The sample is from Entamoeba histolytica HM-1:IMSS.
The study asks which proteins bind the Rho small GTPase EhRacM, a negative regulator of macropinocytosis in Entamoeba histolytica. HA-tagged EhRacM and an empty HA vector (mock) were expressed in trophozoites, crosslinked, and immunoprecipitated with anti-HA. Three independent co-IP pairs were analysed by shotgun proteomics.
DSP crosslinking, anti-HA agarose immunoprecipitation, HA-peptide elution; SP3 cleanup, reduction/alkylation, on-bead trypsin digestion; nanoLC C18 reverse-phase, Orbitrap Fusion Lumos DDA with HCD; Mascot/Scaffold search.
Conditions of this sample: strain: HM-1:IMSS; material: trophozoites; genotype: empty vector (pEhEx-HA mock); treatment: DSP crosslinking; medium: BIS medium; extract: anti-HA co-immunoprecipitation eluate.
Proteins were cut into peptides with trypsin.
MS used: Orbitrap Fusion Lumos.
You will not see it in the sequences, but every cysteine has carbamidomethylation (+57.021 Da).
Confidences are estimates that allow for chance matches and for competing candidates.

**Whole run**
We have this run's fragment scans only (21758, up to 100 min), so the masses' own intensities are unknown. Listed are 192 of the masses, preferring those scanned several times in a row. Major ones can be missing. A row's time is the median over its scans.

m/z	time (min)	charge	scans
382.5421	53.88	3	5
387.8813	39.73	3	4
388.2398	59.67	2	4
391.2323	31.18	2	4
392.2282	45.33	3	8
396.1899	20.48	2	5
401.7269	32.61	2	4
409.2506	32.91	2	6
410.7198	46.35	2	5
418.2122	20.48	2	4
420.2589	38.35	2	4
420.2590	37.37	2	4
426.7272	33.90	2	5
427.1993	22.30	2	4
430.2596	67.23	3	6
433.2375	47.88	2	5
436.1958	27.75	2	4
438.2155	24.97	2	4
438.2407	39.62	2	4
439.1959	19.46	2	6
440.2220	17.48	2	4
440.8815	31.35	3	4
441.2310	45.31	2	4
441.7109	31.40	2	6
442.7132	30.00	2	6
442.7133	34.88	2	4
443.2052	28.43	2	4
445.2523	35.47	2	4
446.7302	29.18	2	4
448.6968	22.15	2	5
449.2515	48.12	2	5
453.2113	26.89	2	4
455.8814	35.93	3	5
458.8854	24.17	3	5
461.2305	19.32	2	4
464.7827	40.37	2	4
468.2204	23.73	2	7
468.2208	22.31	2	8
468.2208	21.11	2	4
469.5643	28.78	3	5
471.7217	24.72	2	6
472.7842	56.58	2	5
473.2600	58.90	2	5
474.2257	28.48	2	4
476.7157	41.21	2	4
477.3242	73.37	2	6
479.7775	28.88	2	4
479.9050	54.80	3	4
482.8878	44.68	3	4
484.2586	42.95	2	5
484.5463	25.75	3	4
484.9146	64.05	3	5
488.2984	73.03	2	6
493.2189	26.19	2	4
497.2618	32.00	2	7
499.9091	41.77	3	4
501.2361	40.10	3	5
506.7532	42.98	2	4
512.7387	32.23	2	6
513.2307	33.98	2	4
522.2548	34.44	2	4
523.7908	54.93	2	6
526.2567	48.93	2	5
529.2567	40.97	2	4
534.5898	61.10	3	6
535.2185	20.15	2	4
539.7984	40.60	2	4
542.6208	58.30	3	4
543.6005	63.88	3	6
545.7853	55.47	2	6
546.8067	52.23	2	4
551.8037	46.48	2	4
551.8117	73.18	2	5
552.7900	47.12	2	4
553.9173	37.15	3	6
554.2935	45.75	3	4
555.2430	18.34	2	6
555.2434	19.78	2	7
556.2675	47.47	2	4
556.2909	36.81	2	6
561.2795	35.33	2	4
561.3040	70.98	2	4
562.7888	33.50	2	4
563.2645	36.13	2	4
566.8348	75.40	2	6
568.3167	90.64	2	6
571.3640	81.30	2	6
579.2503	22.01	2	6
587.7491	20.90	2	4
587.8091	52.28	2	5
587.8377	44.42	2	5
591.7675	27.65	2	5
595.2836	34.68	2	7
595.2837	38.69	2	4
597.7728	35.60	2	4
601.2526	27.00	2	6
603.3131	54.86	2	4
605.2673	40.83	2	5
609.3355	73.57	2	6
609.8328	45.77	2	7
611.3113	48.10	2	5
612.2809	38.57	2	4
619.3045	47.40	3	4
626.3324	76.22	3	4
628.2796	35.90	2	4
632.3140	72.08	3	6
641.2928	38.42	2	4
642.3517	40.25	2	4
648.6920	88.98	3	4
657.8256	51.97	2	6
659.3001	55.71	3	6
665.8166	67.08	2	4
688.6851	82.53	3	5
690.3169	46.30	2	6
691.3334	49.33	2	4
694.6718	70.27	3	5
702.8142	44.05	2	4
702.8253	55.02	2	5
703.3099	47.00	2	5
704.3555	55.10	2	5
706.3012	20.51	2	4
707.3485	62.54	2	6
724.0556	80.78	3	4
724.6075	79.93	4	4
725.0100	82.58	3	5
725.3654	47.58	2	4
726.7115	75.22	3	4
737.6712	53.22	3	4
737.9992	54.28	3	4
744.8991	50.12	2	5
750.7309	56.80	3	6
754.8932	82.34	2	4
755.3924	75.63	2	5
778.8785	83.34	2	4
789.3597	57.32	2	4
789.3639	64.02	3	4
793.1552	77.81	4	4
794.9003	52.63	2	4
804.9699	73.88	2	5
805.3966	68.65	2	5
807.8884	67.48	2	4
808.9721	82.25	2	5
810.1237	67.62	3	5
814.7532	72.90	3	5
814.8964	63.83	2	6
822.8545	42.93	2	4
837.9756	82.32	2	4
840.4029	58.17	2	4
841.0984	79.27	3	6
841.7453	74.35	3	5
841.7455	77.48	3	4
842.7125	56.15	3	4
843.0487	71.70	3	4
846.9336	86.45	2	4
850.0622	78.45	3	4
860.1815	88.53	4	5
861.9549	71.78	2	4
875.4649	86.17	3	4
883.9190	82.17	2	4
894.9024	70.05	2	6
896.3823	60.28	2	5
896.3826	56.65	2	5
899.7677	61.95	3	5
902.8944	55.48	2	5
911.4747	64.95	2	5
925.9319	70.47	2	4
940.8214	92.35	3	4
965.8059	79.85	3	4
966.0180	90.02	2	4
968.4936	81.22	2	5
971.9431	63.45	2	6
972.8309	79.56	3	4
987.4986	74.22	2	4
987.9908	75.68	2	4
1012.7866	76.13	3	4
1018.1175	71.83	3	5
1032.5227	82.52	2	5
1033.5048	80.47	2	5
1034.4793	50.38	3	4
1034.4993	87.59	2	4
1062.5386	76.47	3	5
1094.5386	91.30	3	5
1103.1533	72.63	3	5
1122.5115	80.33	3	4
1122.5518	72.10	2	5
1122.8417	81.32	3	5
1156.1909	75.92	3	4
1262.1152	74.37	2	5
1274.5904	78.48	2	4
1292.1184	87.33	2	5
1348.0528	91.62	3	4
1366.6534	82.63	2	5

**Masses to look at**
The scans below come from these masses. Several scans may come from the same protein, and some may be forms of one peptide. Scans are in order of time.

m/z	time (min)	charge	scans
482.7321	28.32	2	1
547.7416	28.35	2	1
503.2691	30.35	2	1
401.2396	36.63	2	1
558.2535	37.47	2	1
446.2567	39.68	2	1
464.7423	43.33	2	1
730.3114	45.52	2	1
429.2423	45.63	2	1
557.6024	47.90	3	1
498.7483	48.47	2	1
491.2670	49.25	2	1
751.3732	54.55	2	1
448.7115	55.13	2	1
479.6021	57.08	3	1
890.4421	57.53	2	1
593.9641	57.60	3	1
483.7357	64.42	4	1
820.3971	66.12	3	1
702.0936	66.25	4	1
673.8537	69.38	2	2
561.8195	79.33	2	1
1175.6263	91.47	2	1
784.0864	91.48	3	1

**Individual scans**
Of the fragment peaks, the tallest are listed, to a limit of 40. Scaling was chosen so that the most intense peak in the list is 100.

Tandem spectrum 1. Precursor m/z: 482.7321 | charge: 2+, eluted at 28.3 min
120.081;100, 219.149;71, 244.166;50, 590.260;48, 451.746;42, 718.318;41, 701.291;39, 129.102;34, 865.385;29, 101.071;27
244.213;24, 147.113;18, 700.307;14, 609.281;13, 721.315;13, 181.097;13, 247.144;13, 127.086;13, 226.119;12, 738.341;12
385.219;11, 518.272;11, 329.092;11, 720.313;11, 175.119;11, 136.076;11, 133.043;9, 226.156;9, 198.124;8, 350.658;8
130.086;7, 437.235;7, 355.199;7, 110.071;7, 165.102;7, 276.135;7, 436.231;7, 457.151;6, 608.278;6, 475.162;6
Ranking:
* VFQGCEPK 99%
Source protein: Gelsolin repeat protein, putative (EHI_009570, C4LZ32)
Peak assignments:
101.071	immonium Q
120.081	immonium F
129.102	y1-H2O
130.086	y1-NH3
133.043	immonium C(cam)
147.113	y1
219.149	a2
226.156	y2-H2O
244.166	y2
247.144	b2
276.135	internal-FQ
350.658	y6-H2O++
355.199	y3-H2O
475.162	internal-QGCE
590.260	y5
700.307	y6-H2O
701.291	y6-NH3
718.318	y6
865.385	y7

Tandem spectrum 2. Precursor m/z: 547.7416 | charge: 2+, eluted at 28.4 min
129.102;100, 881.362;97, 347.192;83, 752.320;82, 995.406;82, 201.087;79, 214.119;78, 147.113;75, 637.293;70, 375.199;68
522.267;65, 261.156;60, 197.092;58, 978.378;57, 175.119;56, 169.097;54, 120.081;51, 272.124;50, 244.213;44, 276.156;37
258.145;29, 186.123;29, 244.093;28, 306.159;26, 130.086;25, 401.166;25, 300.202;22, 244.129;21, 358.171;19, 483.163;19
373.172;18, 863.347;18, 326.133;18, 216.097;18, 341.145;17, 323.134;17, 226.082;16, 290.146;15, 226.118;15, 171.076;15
Ranking:
* VNEDDFNNK 99%
Source protein: Gelsolin repeat protein, putative (EHI_009570, C4LZ32)
Peak assignments:
120.081	immonium F
129.102	y1-H2O
130.086	y1-NH3
147.113	y1
186.123	a2
197.092	b2-NH3
214.119	b2
216.097	internal-NE-CO
226.082	internal-NE-H2O
244.093	internal-NE
244.129	y2-NH3
261.156	y2
326.133	b3-NH3
358.171	y3-NH3
375.199	y3
522.267	y4
637.293	y5
752.320	y6
863.347	y7-H2O
881.362	y7
978.378	y8-NH3
995.406	y8

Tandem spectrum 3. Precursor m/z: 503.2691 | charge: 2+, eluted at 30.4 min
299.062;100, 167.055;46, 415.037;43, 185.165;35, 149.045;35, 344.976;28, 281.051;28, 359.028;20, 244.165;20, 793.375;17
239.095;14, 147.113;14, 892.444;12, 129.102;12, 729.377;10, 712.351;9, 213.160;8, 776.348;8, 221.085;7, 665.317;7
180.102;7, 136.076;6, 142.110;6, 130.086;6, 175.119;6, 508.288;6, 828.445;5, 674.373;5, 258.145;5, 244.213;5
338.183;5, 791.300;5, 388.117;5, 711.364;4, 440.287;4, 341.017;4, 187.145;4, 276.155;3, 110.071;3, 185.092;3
Ranking:
* IVQEM[Oxidation]IEK 99%
Source protein: Gelsolin repeat protein, putative (EHI_009570, C4LZ32)
Peak assignments:
129.102	y1-H2O
130.086	y1-NH3
147.113	y1
185.165	a2
213.160	b2
258.145	y2-H2O
276.155	y2
665.317	y5
729.377	y6-CH4SO
776.348	y6-NH3
793.375	y6
828.445	y7-CH4SO
892.444	y7

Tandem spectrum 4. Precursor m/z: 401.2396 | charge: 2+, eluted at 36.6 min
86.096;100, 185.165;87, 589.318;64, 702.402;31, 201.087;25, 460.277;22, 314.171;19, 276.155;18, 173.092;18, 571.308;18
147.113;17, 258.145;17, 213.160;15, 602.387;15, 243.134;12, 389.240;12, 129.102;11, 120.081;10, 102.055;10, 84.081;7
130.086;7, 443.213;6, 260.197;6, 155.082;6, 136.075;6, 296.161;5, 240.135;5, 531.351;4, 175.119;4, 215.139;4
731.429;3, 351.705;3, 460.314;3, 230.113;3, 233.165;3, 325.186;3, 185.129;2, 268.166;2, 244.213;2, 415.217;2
Ranking:
* VIEALEK 99%
Source protein: Gelsolin repeat protein, putative (EHI_009570, C4LZ32)
Peak assignments:
84.081	immonium K-NH3
86.096	immonium L/I
102.055	immonium E
129.102	y1-H2O
130.086	y1-NH3
147.113	y1
185.129	internal-AL
185.165	a2
213.160	b2
215.139	internal-IE-CO
243.134	internal-IE
258.145	y2-H2O
276.155	y2
296.161	internal-IEA-H2O
314.171	internal-IEA
351.705	y6++
389.240	y3
443.213	internal-EALE
460.277	y4
571.308	y5-H2O
589.318	y5
702.402	y6
Likely co-fragmented peptide: AEAASILK (2+, m/z 401.74): b2 201.087, y2 260.197, y4 460.314, y5 531.351, y6 602.387, y7 731.429

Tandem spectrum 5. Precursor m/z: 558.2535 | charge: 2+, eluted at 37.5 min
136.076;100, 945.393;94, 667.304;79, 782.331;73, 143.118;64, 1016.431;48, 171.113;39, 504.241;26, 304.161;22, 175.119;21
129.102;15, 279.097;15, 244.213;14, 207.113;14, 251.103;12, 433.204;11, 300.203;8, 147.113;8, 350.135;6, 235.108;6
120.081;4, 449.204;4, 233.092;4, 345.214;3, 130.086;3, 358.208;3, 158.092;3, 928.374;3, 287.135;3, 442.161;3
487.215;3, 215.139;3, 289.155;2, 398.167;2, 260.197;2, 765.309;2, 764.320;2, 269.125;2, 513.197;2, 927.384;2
Ranking:
* VAYDYAEER 99%
Source protein: Gelsolin repeat protein, putative (EHI_009570, C4LZ32)
Peak assignments:
136.076	immonium Y
143.118	a2
158.092	y1-NH3
171.113	b2
175.119	y1
207.113	internal-AY-CO
235.108	internal-AY
251.103	internal-YD-CO
279.097	internal-YD
287.135	y2-NH3
304.161	y2
350.135	internal-AYD
433.204	y3
442.161	internal-YDY
449.204	b4
487.215	y4-NH3
504.241	y4
513.197	internal-AYDY
667.304	y5
764.320	y6-H2O
765.309	y6-NH3
782.331	y6
927.384	y7-H2O
928.374	y7-NH3
945.393	y7
1016.431	y8

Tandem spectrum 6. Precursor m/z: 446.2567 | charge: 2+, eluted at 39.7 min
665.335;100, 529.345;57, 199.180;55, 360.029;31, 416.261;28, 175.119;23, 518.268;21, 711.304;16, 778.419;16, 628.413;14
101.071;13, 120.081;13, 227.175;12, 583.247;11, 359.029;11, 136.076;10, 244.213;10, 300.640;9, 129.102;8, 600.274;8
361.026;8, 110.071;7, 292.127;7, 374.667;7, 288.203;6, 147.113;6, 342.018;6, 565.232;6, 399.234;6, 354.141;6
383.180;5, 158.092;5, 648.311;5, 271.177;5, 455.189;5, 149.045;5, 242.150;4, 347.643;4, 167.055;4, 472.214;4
Ranking:
* IIFSQQR 99%
Source protein: Gelsolin repeat protein, putative (EHI_009570, C4LZ32)
Peak assignments:
101.071	immonium Q
120.081	immonium F
158.092	y1-NH3
175.119	y1
199.180	a2
227.175	b2
518.268	y4
648.311	y5-NH3
665.335	y5
778.419	y6
Likely co-fragmented peptide: SEHTQQVLQLR (3+, m/z 446.91): y2 288.203, b3 354.141, y3 416.261, b4 455.189, y4 529.345, b5 583.247, y5 628.413, b6 711.304

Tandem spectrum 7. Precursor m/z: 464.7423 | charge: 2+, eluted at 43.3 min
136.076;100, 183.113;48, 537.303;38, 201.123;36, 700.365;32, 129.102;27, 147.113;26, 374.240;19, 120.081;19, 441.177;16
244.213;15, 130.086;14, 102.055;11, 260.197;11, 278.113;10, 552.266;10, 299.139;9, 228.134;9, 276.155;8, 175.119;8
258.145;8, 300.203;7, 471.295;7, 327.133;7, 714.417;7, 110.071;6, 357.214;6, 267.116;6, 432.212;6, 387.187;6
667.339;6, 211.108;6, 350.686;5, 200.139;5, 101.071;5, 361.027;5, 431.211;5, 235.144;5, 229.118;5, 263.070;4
Ranking:
* EVYYNLK 95%
Source protein: Gelsolin repeat protein, putative (EHI_009570, C4LZ32)
Peak assignments:
102.055	a1
129.102	y1-H2O
130.086	y1-NH3
136.076	immonium Y
147.113	y1
200.139	internal-NL-CO
201.123	a2
211.108	b2-H2O
228.134	internal-NL
229.118	b2
260.197	y2
278.113	internal-YN
299.139	internal-YY-CO
327.133	internal-YY
350.686	y5++
357.214	y3-NH3
374.240	y3
441.177	internal-YYN
537.303	y4
700.365	y5

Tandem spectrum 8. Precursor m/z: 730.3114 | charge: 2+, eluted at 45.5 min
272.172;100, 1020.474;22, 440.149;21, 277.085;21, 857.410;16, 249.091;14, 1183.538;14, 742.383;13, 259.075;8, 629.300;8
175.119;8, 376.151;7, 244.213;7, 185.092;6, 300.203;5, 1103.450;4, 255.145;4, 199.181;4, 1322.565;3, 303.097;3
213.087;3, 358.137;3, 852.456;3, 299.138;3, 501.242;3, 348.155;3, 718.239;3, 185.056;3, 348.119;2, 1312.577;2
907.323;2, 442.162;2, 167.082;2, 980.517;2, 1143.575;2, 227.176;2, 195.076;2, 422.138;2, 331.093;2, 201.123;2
Ranking:
* M[Oxidation]EYYDLQNDPR 99%
Source protein: Gelsolin repeat protein, putative (EHI_009570, C4LZ32)
Peak assignments:
175.119	y1
213.087	b2-CH4SO
249.091	a2
255.145	y2-NH3
259.075	b2-H2O
272.172	y2
277.085	b2
358.137	internal-QND
376.151	b3-CH4SO
422.138	b3-H2O
440.149	b3
442.162	internal-YYD
501.242	y4
629.300	y5
718.239	b5
742.383	y6
857.410	y7
1020.474	y8
1183.538	y9
1312.577	y10

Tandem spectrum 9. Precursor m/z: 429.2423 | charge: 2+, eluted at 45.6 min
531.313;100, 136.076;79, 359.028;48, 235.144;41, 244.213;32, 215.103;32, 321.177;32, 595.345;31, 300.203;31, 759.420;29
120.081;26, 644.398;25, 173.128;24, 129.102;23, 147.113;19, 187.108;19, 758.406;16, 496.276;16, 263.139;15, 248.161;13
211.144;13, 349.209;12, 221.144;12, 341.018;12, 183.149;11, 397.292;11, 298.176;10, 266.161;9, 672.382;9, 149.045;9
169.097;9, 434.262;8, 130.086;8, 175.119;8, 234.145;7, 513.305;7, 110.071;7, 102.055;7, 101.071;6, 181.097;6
Ranking:
* VYVFTTK 99%
Source protein: Gelsolin repeat protein, putative (EHI_009570, C4LZ32)
Peak assignments:
120.081	immonium F
129.102	y1-H2O
130.086	y1-NH3
136.076	immonium Y
147.113	y1
235.144	a2
248.161	y2
263.139	b2
298.176	y5++
349.209	y3
496.276	y4
595.345	y5
758.406	y6

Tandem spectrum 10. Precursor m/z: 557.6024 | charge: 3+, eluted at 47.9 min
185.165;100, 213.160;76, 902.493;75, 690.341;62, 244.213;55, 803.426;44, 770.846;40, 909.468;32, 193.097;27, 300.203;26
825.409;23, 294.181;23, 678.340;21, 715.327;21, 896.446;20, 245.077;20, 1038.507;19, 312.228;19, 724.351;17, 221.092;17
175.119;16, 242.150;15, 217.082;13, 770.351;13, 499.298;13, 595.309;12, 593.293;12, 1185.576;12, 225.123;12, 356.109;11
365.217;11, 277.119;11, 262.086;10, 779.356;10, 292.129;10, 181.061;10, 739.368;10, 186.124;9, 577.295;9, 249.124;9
Ranking:
* IQDEFEGKETEAFK 99%
Source protein: Gelsolin repeat protein, putative (EHI_009570, C4LZ32)
Peak assignments:
225.123	b2-NH3
242.150	b2
294.181	y2
365.217	y3
577.295	y5-H2O
593.293	y10++
595.309	y5
715.327	y12++
724.351	y6
770.351	y13-H2O++
770.846	y13-NH3++
779.356	y13++
909.468	y8
1038.507	y9
1185.576	y10

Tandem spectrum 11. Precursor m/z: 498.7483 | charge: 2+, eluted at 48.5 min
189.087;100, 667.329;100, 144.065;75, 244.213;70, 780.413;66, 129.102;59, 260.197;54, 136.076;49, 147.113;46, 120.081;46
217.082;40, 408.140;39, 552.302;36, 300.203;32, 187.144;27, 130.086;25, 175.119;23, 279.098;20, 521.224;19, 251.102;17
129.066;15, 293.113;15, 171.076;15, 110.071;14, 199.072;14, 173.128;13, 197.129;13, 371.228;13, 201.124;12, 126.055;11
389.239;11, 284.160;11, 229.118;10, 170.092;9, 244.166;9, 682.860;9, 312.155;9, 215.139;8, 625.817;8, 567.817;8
Ranking:
* DTIDYELK 99%
Source protein: Gelsolin repeat protein, putative (EHI_009570, C4LZ32)
Peak assignments:
129.102	y1-H2O
130.086	y1-NH3
136.076	immonium Y
147.113	y1
187.144	internal-TI-CO
189.087	a2
197.129	internal-TI-H2O
199.072	b2-H2O
201.124	internal-ID-CO
215.139	internal-TI
217.082	b2
229.118	internal-ID
251.102	internal-DY-CO
260.197	y2
279.098	internal-DY
293.113	internal-YE
312.155	b3-H2O
371.228	y3-H2O
389.239	y3
408.140	internal-DYE
521.224	internal-IDYE
552.302	y4
667.329	y5
780.413	y6

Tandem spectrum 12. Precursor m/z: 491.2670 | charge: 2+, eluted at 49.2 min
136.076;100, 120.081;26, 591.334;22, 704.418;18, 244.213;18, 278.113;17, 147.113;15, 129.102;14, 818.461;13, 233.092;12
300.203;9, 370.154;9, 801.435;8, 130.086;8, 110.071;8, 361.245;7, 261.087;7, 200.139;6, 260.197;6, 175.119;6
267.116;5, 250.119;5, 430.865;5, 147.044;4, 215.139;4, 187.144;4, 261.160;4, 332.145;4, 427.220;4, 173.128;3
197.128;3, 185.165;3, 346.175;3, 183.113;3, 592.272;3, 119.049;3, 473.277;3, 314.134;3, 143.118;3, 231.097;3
Ranking:
* YNITETLK 99%
Source protein: Gelsolin repeat protein, putative (EHI_009570, C4LZ32)
Peak assignments:
129.102	y1-H2O
130.086	y1-NH3
136.076	immonium Y
147.113	y1
187.144	internal-IT-CO
197.128	internal-IT-H2O
215.139	internal-IT
231.097	internal-TE
250.119	a2
260.197	y2
261.087	b2-NH3
278.113	b2
314.134	internal-TET-H2O
332.145	internal-TET
361.245	y3
591.334	y5
704.418	y6
801.435	y7-NH3
818.461	y7

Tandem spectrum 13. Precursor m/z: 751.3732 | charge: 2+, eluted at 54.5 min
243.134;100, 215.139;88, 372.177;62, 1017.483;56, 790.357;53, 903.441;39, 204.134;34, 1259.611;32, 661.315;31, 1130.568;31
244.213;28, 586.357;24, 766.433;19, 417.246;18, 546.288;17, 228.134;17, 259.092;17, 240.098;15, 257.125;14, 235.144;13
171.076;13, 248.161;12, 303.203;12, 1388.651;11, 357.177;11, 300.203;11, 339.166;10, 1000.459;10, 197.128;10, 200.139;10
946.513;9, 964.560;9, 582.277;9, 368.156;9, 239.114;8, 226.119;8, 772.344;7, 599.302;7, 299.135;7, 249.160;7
Ranking:
* IEELNLEDENVGK 99%
Source protein: Gelsolin repeat protein, putative (EHI_009570, C4LZ32)
Peak assignments:
200.139	internal-LN-CO
204.134	y2
215.139	a2
228.134	internal-LN
243.134	b2
259.092	internal-EE
303.203	y3
339.166	internal-ELN-H2O
357.177	internal-ELN
372.177	b3
417.246	y4
546.288	y5
582.277	b5-NH3
599.302	b5
661.315	y6
772.344	y7-H2O
790.357	y7
903.441	y8
1000.459	y9-NH3
1017.483	y9
1130.568	y10
1259.611	y11
1388.651	y12

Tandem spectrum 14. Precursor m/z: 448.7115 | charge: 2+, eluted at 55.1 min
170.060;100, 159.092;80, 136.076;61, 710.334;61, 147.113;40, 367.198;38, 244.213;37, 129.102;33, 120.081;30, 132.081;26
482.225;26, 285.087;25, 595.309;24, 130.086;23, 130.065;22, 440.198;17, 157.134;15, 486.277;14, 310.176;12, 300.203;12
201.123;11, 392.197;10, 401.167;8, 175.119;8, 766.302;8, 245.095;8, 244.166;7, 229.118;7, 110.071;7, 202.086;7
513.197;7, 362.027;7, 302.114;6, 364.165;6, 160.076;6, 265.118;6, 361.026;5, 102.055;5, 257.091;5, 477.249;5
Ranking:
* WDIDGYK 99%
Source protein: Gelsolin repeat protein, putative (EHI_009570, C4LZ32)
Peak assignments:
129.102	y1-H2O
130.086	y1-NH3
136.076	immonium Y
147.113	y1
159.092	immonium W
201.123	internal-DI-CO
229.118	internal-DI
302.114	b2
310.176	y2
367.198	y3
401.167	internal-DIDG
440.198	p-NH3++
482.225	y4
595.309	y5
710.334	y6

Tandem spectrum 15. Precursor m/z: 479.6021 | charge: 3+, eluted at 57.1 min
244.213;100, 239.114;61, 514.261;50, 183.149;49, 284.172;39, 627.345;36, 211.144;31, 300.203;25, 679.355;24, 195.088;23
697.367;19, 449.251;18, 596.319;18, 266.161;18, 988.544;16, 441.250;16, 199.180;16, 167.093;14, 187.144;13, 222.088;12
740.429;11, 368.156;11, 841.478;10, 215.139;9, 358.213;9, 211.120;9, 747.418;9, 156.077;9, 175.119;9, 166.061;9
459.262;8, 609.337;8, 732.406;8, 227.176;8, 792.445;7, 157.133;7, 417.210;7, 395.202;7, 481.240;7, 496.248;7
Ranking:
* THPIFTLITEHK 99%
Source protein: Uncharacterized protein (EHI_125940, C4LVX9)
Peak assignments:
183.149	internal-PI-CO
187.144	internal-TL-CO
199.180	internal-LI-CO
211.120	a2
211.144	internal-PI
215.139	internal-TL
227.176	internal-LI
239.114	b2
266.161	y2-H2O
284.172	y2
358.213	internal-PIF
368.156	internal-TEH
395.202	y3-H2O
449.251	b4
459.262	internal-PIFT
481.240	internal-ITEH
496.248	y4-H2O
514.261	y4
596.319	b5
609.337	y5-H2O
627.345	y5
679.355	b6-H2O
697.367	b6
740.429	y6
792.445	b7-H2O
841.478	y7
988.544	y8

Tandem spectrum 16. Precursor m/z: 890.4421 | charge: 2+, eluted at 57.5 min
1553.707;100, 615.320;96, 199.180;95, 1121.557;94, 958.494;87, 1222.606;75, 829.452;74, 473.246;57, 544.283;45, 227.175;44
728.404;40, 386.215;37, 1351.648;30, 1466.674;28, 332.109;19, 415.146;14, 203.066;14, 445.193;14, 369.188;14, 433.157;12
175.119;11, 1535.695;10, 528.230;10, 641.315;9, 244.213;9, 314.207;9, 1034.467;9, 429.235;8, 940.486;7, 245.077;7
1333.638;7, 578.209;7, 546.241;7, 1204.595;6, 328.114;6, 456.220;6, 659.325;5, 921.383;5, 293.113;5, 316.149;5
Ranking:
* LLSDETYETIAASPNR 99%
Source protein: Uncharacterized protein (EHI_125940, C4LVX9)
Peak assignments:
175.119	y1
199.180	a2
203.066	internal-SD
227.175	b2
245.077	internal-DE
293.113	internal-YE
314.207	b3
316.149	internal-LSD
332.109	internal-SDE
369.188	y3-NH3
386.215	y3
429.235	b4
433.157	internal-SDET
445.193	internal-LSDE
456.220	y4-NH3
473.246	y4
544.283	y5
615.320	y6
641.315	b6-H2O
659.325	b6
728.404	y7
829.452	y8
940.486	y9-H2O
958.494	y9
1034.467	b9-H2O
1121.557	y10
1204.595	y11-H2O
1222.606	y11
1333.638	y12-H2O
1351.648	y12
1466.674	y13
1535.695	y14-H2O
1553.707	y14

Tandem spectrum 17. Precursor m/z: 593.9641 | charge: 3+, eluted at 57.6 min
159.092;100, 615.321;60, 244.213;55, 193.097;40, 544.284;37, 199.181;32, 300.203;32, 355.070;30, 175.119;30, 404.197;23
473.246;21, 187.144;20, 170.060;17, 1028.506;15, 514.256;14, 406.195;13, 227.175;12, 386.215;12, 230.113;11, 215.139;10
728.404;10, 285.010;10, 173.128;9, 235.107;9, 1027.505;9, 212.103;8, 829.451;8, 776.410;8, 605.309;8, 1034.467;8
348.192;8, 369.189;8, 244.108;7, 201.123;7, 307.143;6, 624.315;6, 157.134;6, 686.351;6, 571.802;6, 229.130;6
Same neutral mass as scan 16, at another charge and at about the same time. Shared peaks include scan 16's b2, y1, y3, y4, y5, y6, y7 and y8.
Ranking:
* LLSDETYETIAASPNR 99%
Source protein: Uncharacterized protein (EHI_125940, C4LVX9)
Peak assignments:
175.119	y1
199.181	a2
212.103	internal-AAS-H2O
227.175	b2
230.113	internal-AAS
369.189	y3-NH3
386.215	y3
473.246	y4
544.284	y5
615.321	y6
728.404	y7
829.451	y8
1034.467	b9-H2O

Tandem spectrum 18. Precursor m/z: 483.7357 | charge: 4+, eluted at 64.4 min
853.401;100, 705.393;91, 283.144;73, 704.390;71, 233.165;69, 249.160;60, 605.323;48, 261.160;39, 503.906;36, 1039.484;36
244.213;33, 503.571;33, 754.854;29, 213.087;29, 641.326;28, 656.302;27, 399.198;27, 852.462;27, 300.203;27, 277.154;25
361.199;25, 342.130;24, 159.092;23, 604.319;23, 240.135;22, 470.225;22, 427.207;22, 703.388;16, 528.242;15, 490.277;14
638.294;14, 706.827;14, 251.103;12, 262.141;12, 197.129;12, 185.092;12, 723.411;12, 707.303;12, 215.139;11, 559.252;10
Ranking:
* IYFPDEKWPDLEHDK 99%
Source protein: Gelsolin repeat protein, putative (EHI_009570, C4LZ32)
Peak assignments:
159.092	immonium W
249.160	a2
262.141	y2
277.154	b2
342.130	internal-PDE
399.198	y3
427.207	y7++
470.225	internal-PDEK
503.571	y12+++
503.906	y12+++ isotope
528.242	y4
559.252	internal-DEKW
641.326	y5
656.302	internal-PDEKW
707.303	internal-PDLEHD
754.854	y12++
853.401	y7
1039.484	y8

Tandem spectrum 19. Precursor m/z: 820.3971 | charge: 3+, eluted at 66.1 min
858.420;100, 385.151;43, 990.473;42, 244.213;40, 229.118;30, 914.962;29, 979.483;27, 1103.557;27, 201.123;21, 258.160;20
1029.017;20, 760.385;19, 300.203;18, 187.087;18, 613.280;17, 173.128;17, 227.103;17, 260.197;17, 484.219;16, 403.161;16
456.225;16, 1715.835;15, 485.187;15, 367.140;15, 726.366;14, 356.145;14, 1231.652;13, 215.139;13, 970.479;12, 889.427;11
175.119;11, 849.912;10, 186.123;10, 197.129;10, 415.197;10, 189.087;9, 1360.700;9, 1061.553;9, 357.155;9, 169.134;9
Ranking:
* ESWVELPEEEKITEENQELK 99%
Source protein: Gelsolin repeat protein, putative (EHI_009570, C4LZ32)
Peak assignments:
189.087	a2
197.129	internal-IT-H2O
201.123	internal-VE-CO
215.139	internal-IT
227.103	internal-PE
229.118	internal-VE
260.197	y2
356.145	internal-PEE
385.151	b3-H2O
403.161	b3
415.197	internal-WVE
484.219	b4-H2O
485.187	internal-PEEE
613.280	internal-PEEEK
726.366	internal-PEEEKI
760.385	y6
849.912	y14-NH3++
858.420	y14++
889.427	y7
914.962	y15++
970.479	y16-H2O++
979.483	y16++
990.473	y8
1029.017	y17++
1103.557	y9
1231.652	y10
1360.700	y11
1715.835	y14

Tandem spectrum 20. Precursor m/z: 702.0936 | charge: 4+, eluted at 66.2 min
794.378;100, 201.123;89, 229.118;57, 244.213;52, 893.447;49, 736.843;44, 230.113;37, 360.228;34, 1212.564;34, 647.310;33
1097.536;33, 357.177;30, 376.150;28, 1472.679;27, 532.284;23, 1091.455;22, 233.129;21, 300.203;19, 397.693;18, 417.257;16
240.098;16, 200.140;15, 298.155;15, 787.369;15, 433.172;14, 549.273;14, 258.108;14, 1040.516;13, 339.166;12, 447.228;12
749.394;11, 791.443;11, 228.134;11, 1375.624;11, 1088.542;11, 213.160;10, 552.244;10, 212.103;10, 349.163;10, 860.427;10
Ranking:
* VEQVEPNHVSLTPYDGFVFDDNKR 99%
Source protein: Gelsolin repeat protein, putative (EHI_009570, C4LZ32)
Peak assignments:
200.140	internal-QV-CO
201.123	a2
212.103	internal-PN
228.134	internal-QV
229.118	b2
230.113	internal-EQ-CO
240.098	internal-EQ-H2O
258.108	internal-EQ
339.166	b3-H2O
349.163	internal-PNH
357.177	b3
376.150	internal-PYD
397.693	y6++
417.257	y3
433.172	internal-PYDG
447.228	y7++
532.284	y4
549.273	y9++
647.310	y5
736.843	y12++
787.369	y13++
794.378	y6
893.447	y7
1040.516	y8
1097.536	y9
1212.564	y10
1375.624	y11
1472.679	y12

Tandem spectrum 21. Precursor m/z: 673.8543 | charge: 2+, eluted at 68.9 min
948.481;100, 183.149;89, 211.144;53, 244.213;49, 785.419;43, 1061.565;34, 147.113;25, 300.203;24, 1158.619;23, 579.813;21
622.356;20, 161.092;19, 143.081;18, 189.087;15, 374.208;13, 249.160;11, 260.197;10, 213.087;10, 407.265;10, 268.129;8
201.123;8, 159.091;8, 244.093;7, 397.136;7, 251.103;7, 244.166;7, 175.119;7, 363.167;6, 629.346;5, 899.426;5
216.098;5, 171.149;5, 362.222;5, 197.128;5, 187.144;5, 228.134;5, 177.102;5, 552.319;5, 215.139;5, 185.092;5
Ranking:
* STPLYYSQFLK 99%
Source protein: Gelsolin repeat protein, putative (EHI_009570, C4LZ32)
Peak assignments:
147.113	y1
161.092	a2
183.149	internal-PL-CO
189.087	b2
211.144	internal-PL
216.098	internal-SQ
251.103	internal-YS
260.197	y2
268.129	b3-H2O
363.167	internal-SQF
374.208	internal-PLY
407.265	y3
579.813	y9++
622.356	y5
785.419	y6
948.481	y7
1061.565	y8
1158.619	y9

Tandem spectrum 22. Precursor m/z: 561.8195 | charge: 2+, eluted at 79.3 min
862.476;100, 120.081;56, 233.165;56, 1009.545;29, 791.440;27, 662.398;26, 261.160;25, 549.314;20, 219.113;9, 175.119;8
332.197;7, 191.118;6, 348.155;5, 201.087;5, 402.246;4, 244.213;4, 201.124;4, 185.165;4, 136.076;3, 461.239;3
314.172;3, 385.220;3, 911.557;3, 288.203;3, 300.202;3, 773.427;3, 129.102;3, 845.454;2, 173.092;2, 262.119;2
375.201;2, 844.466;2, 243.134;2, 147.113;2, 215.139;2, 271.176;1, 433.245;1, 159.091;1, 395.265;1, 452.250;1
Ranking:
* IFAELFNLR 99%
Source protein: Gelsolin repeat protein, putative (EHI_009570, C4LZ32)
Peak assignments:
120.081	immonium F
173.092	internal-AE-CO
175.119	y1
191.118	internal-FA-CO
201.087	internal-AE
215.139	internal-EL-CO
219.113	internal-FA
233.165	a2
243.134	internal-EL
261.160	b2
262.119	internal-FN
271.176	y2-NH3
288.203	y2
314.172	internal-AEL
332.197	b3
348.155	internal-FAE
375.201	internal-LFN
385.220	y3-NH3
402.246	y3
433.245	a4
461.239	b4
549.314	y4
662.398	y5
773.427	y6-H2O
791.440	y6
844.466	y7-H2O
845.454	y7-NH3
862.476	y7
1009.545	y8

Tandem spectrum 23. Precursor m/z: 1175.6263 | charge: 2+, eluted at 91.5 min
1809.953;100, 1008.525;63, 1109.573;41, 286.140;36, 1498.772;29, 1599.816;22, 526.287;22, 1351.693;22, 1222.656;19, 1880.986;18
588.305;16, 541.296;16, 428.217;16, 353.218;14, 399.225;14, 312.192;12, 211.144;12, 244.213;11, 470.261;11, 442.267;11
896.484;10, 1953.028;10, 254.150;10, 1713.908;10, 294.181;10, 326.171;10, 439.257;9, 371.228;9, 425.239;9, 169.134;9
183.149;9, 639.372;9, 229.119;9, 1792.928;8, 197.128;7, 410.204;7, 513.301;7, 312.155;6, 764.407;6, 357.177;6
Ranking:
* DLGLAAPLTFEITPFSQNFIR 99%
Source protein: Gelsolin repeat protein, putative (EHI_009570, C4LZ32)
Peak assignments:
183.149	internal-PL-CO
211.144	internal-PL
229.119	b2
286.140	b3
294.181	internal-PLT-H2O
312.192	internal-PLT
353.218	internal-LAAP
371.228	a4
399.225	b4
442.267	a5
470.261	b5
513.301	a6
541.296	b6
588.305	internal-PLTFE
764.407	y6
896.484	y15-H2O++
1008.525	y8
1109.573	y9
1222.656	y10
1351.693	y11
1498.772	y12
1599.816	y13
1792.928	y15-NH3
1809.953	y15
1880.986	y16

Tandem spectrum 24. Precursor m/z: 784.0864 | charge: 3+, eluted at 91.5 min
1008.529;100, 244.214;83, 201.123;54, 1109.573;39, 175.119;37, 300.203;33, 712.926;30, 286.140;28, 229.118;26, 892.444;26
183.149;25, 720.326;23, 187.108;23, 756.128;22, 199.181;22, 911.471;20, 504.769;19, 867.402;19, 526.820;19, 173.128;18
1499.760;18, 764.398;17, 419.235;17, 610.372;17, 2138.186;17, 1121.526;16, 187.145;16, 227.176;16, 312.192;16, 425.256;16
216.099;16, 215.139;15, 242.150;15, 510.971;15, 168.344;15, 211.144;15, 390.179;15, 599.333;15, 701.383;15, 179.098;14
The same neutral mass as scan 23, at another charge and at about the same time. The peaks in common include scan 23's b2, b3, y6, y8 and y9.
Ranking:
* DLGLAAPLTFEITPFSQNFIR 90%
Source protein: Gelsolin repeat protein, putative (EHI_009570, C4LZ32)
Peak assignments:
175.119	y1
201.123	a2
229.118	b2
242.150	internal-GLA
286.140	b3
312.192	internal-PLT
390.179	internal-QNF
504.769	y8++
701.383	internal-PLTFEI
764.398	y6
911.471	y7
1008.529	y8
1109.573	y9

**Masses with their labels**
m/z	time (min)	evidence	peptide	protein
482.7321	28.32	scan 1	VFQGCEPK	Gelsolin repeat protein, putative (C4LZ32)
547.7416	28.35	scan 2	VNEDDFNNK	Gelsolin repeat protein, putative (C4LZ32)
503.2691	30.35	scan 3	IVQEM[Oxidation]IEK	Gelsolin repeat protein, putative (C4LZ32)
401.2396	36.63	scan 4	VIEALEK	Gelsolin repeat protein, putative (C4LZ32)
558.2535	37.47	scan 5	VAYDYAEER	Gelsolin repeat protein, putative (C4LZ32)
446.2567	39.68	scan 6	IIFSQQR	Gelsolin repeat protein, putative (C4LZ32)
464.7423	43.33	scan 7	EVYYNLK	Gelsolin repeat protein, putative (C4LZ32)
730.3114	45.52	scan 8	M[Oxidation]EYYDLQNDPR	Gelsolin repeat protein, putative (C4LZ32)
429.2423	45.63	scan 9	VYVFTTK	Gelsolin repeat protein, putative (C4LZ32)
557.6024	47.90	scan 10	IQDEFEGKETEAFK	Gelsolin repeat protein, putative (C4LZ32)
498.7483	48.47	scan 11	DTIDYELK	Gelsolin repeat protein, putative (C4LZ32)
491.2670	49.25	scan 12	YNITETLK	Gelsolin repeat protein, putative (C4LZ32)
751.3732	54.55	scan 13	IEELNLEDENVGK	Gelsolin repeat protein, putative (C4LZ32)
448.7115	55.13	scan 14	WDIDGYK	Gelsolin repeat protein, putative (C4LZ32)
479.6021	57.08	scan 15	THPIFTLITEHK	Uncharacterized protein (C4LVX9)
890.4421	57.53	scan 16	LLSDETYETIAASPNR	Uncharacterized protein (C4LVX9)
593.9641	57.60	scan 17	LLSDETYETIAASPNR	Uncharacterized protein (C4LVX9)
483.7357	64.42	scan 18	IYFPDEKWPDLEHDK	Gelsolin repeat protein, putative (C4LZ32)
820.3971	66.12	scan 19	ESWVELPEEEKITEENQELK	Gelsolin repeat protein, putative (C4LZ32)
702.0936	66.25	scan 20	VEQVEPNHVSLTPYDGFVFDDNKR	Gelsolin repeat protein, putative (C4LZ32)
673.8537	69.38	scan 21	STPLYYSQFLK	Gelsolin repeat protein, putative (C4LZ32)
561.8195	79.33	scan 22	IFAELFNLR	Gelsolin repeat protein, putative (C4LZ32)
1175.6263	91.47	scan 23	DLGLAAPLTFEITPFSQNFIR	Gelsolin repeat protein, putative (C4LZ32)
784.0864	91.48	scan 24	DLGLAAPLTFEITPFSQNFIR	Gelsolin repeat protein, putative (C4LZ32)

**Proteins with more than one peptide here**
- Scans 1, 2, 3, 4, 5, 6, 7, 8, 9, 10, 11, 12, 13, 14, 18, 19, 20, 21, 22, 23 and 24: 20 peptides of Gelsolin repeat protein, putative (EHI_009570, C4LZ32). These scans cover residues 92-98, 133-140, 325-355, 506-519, 619-625, 644-659, 719-729, 760-783, 911-923, 999-1019, 1060-1068, 1099-1116, 1118-1137, 1143-1151 and 1402-1416 of its 1416 residues.
- Scans 15, 16 and 17: 2 peptides of Uncharacterized protein (EHI_125940, C4LVX9). These scans cover residues 8-23 and 99-110 of its 248 residues.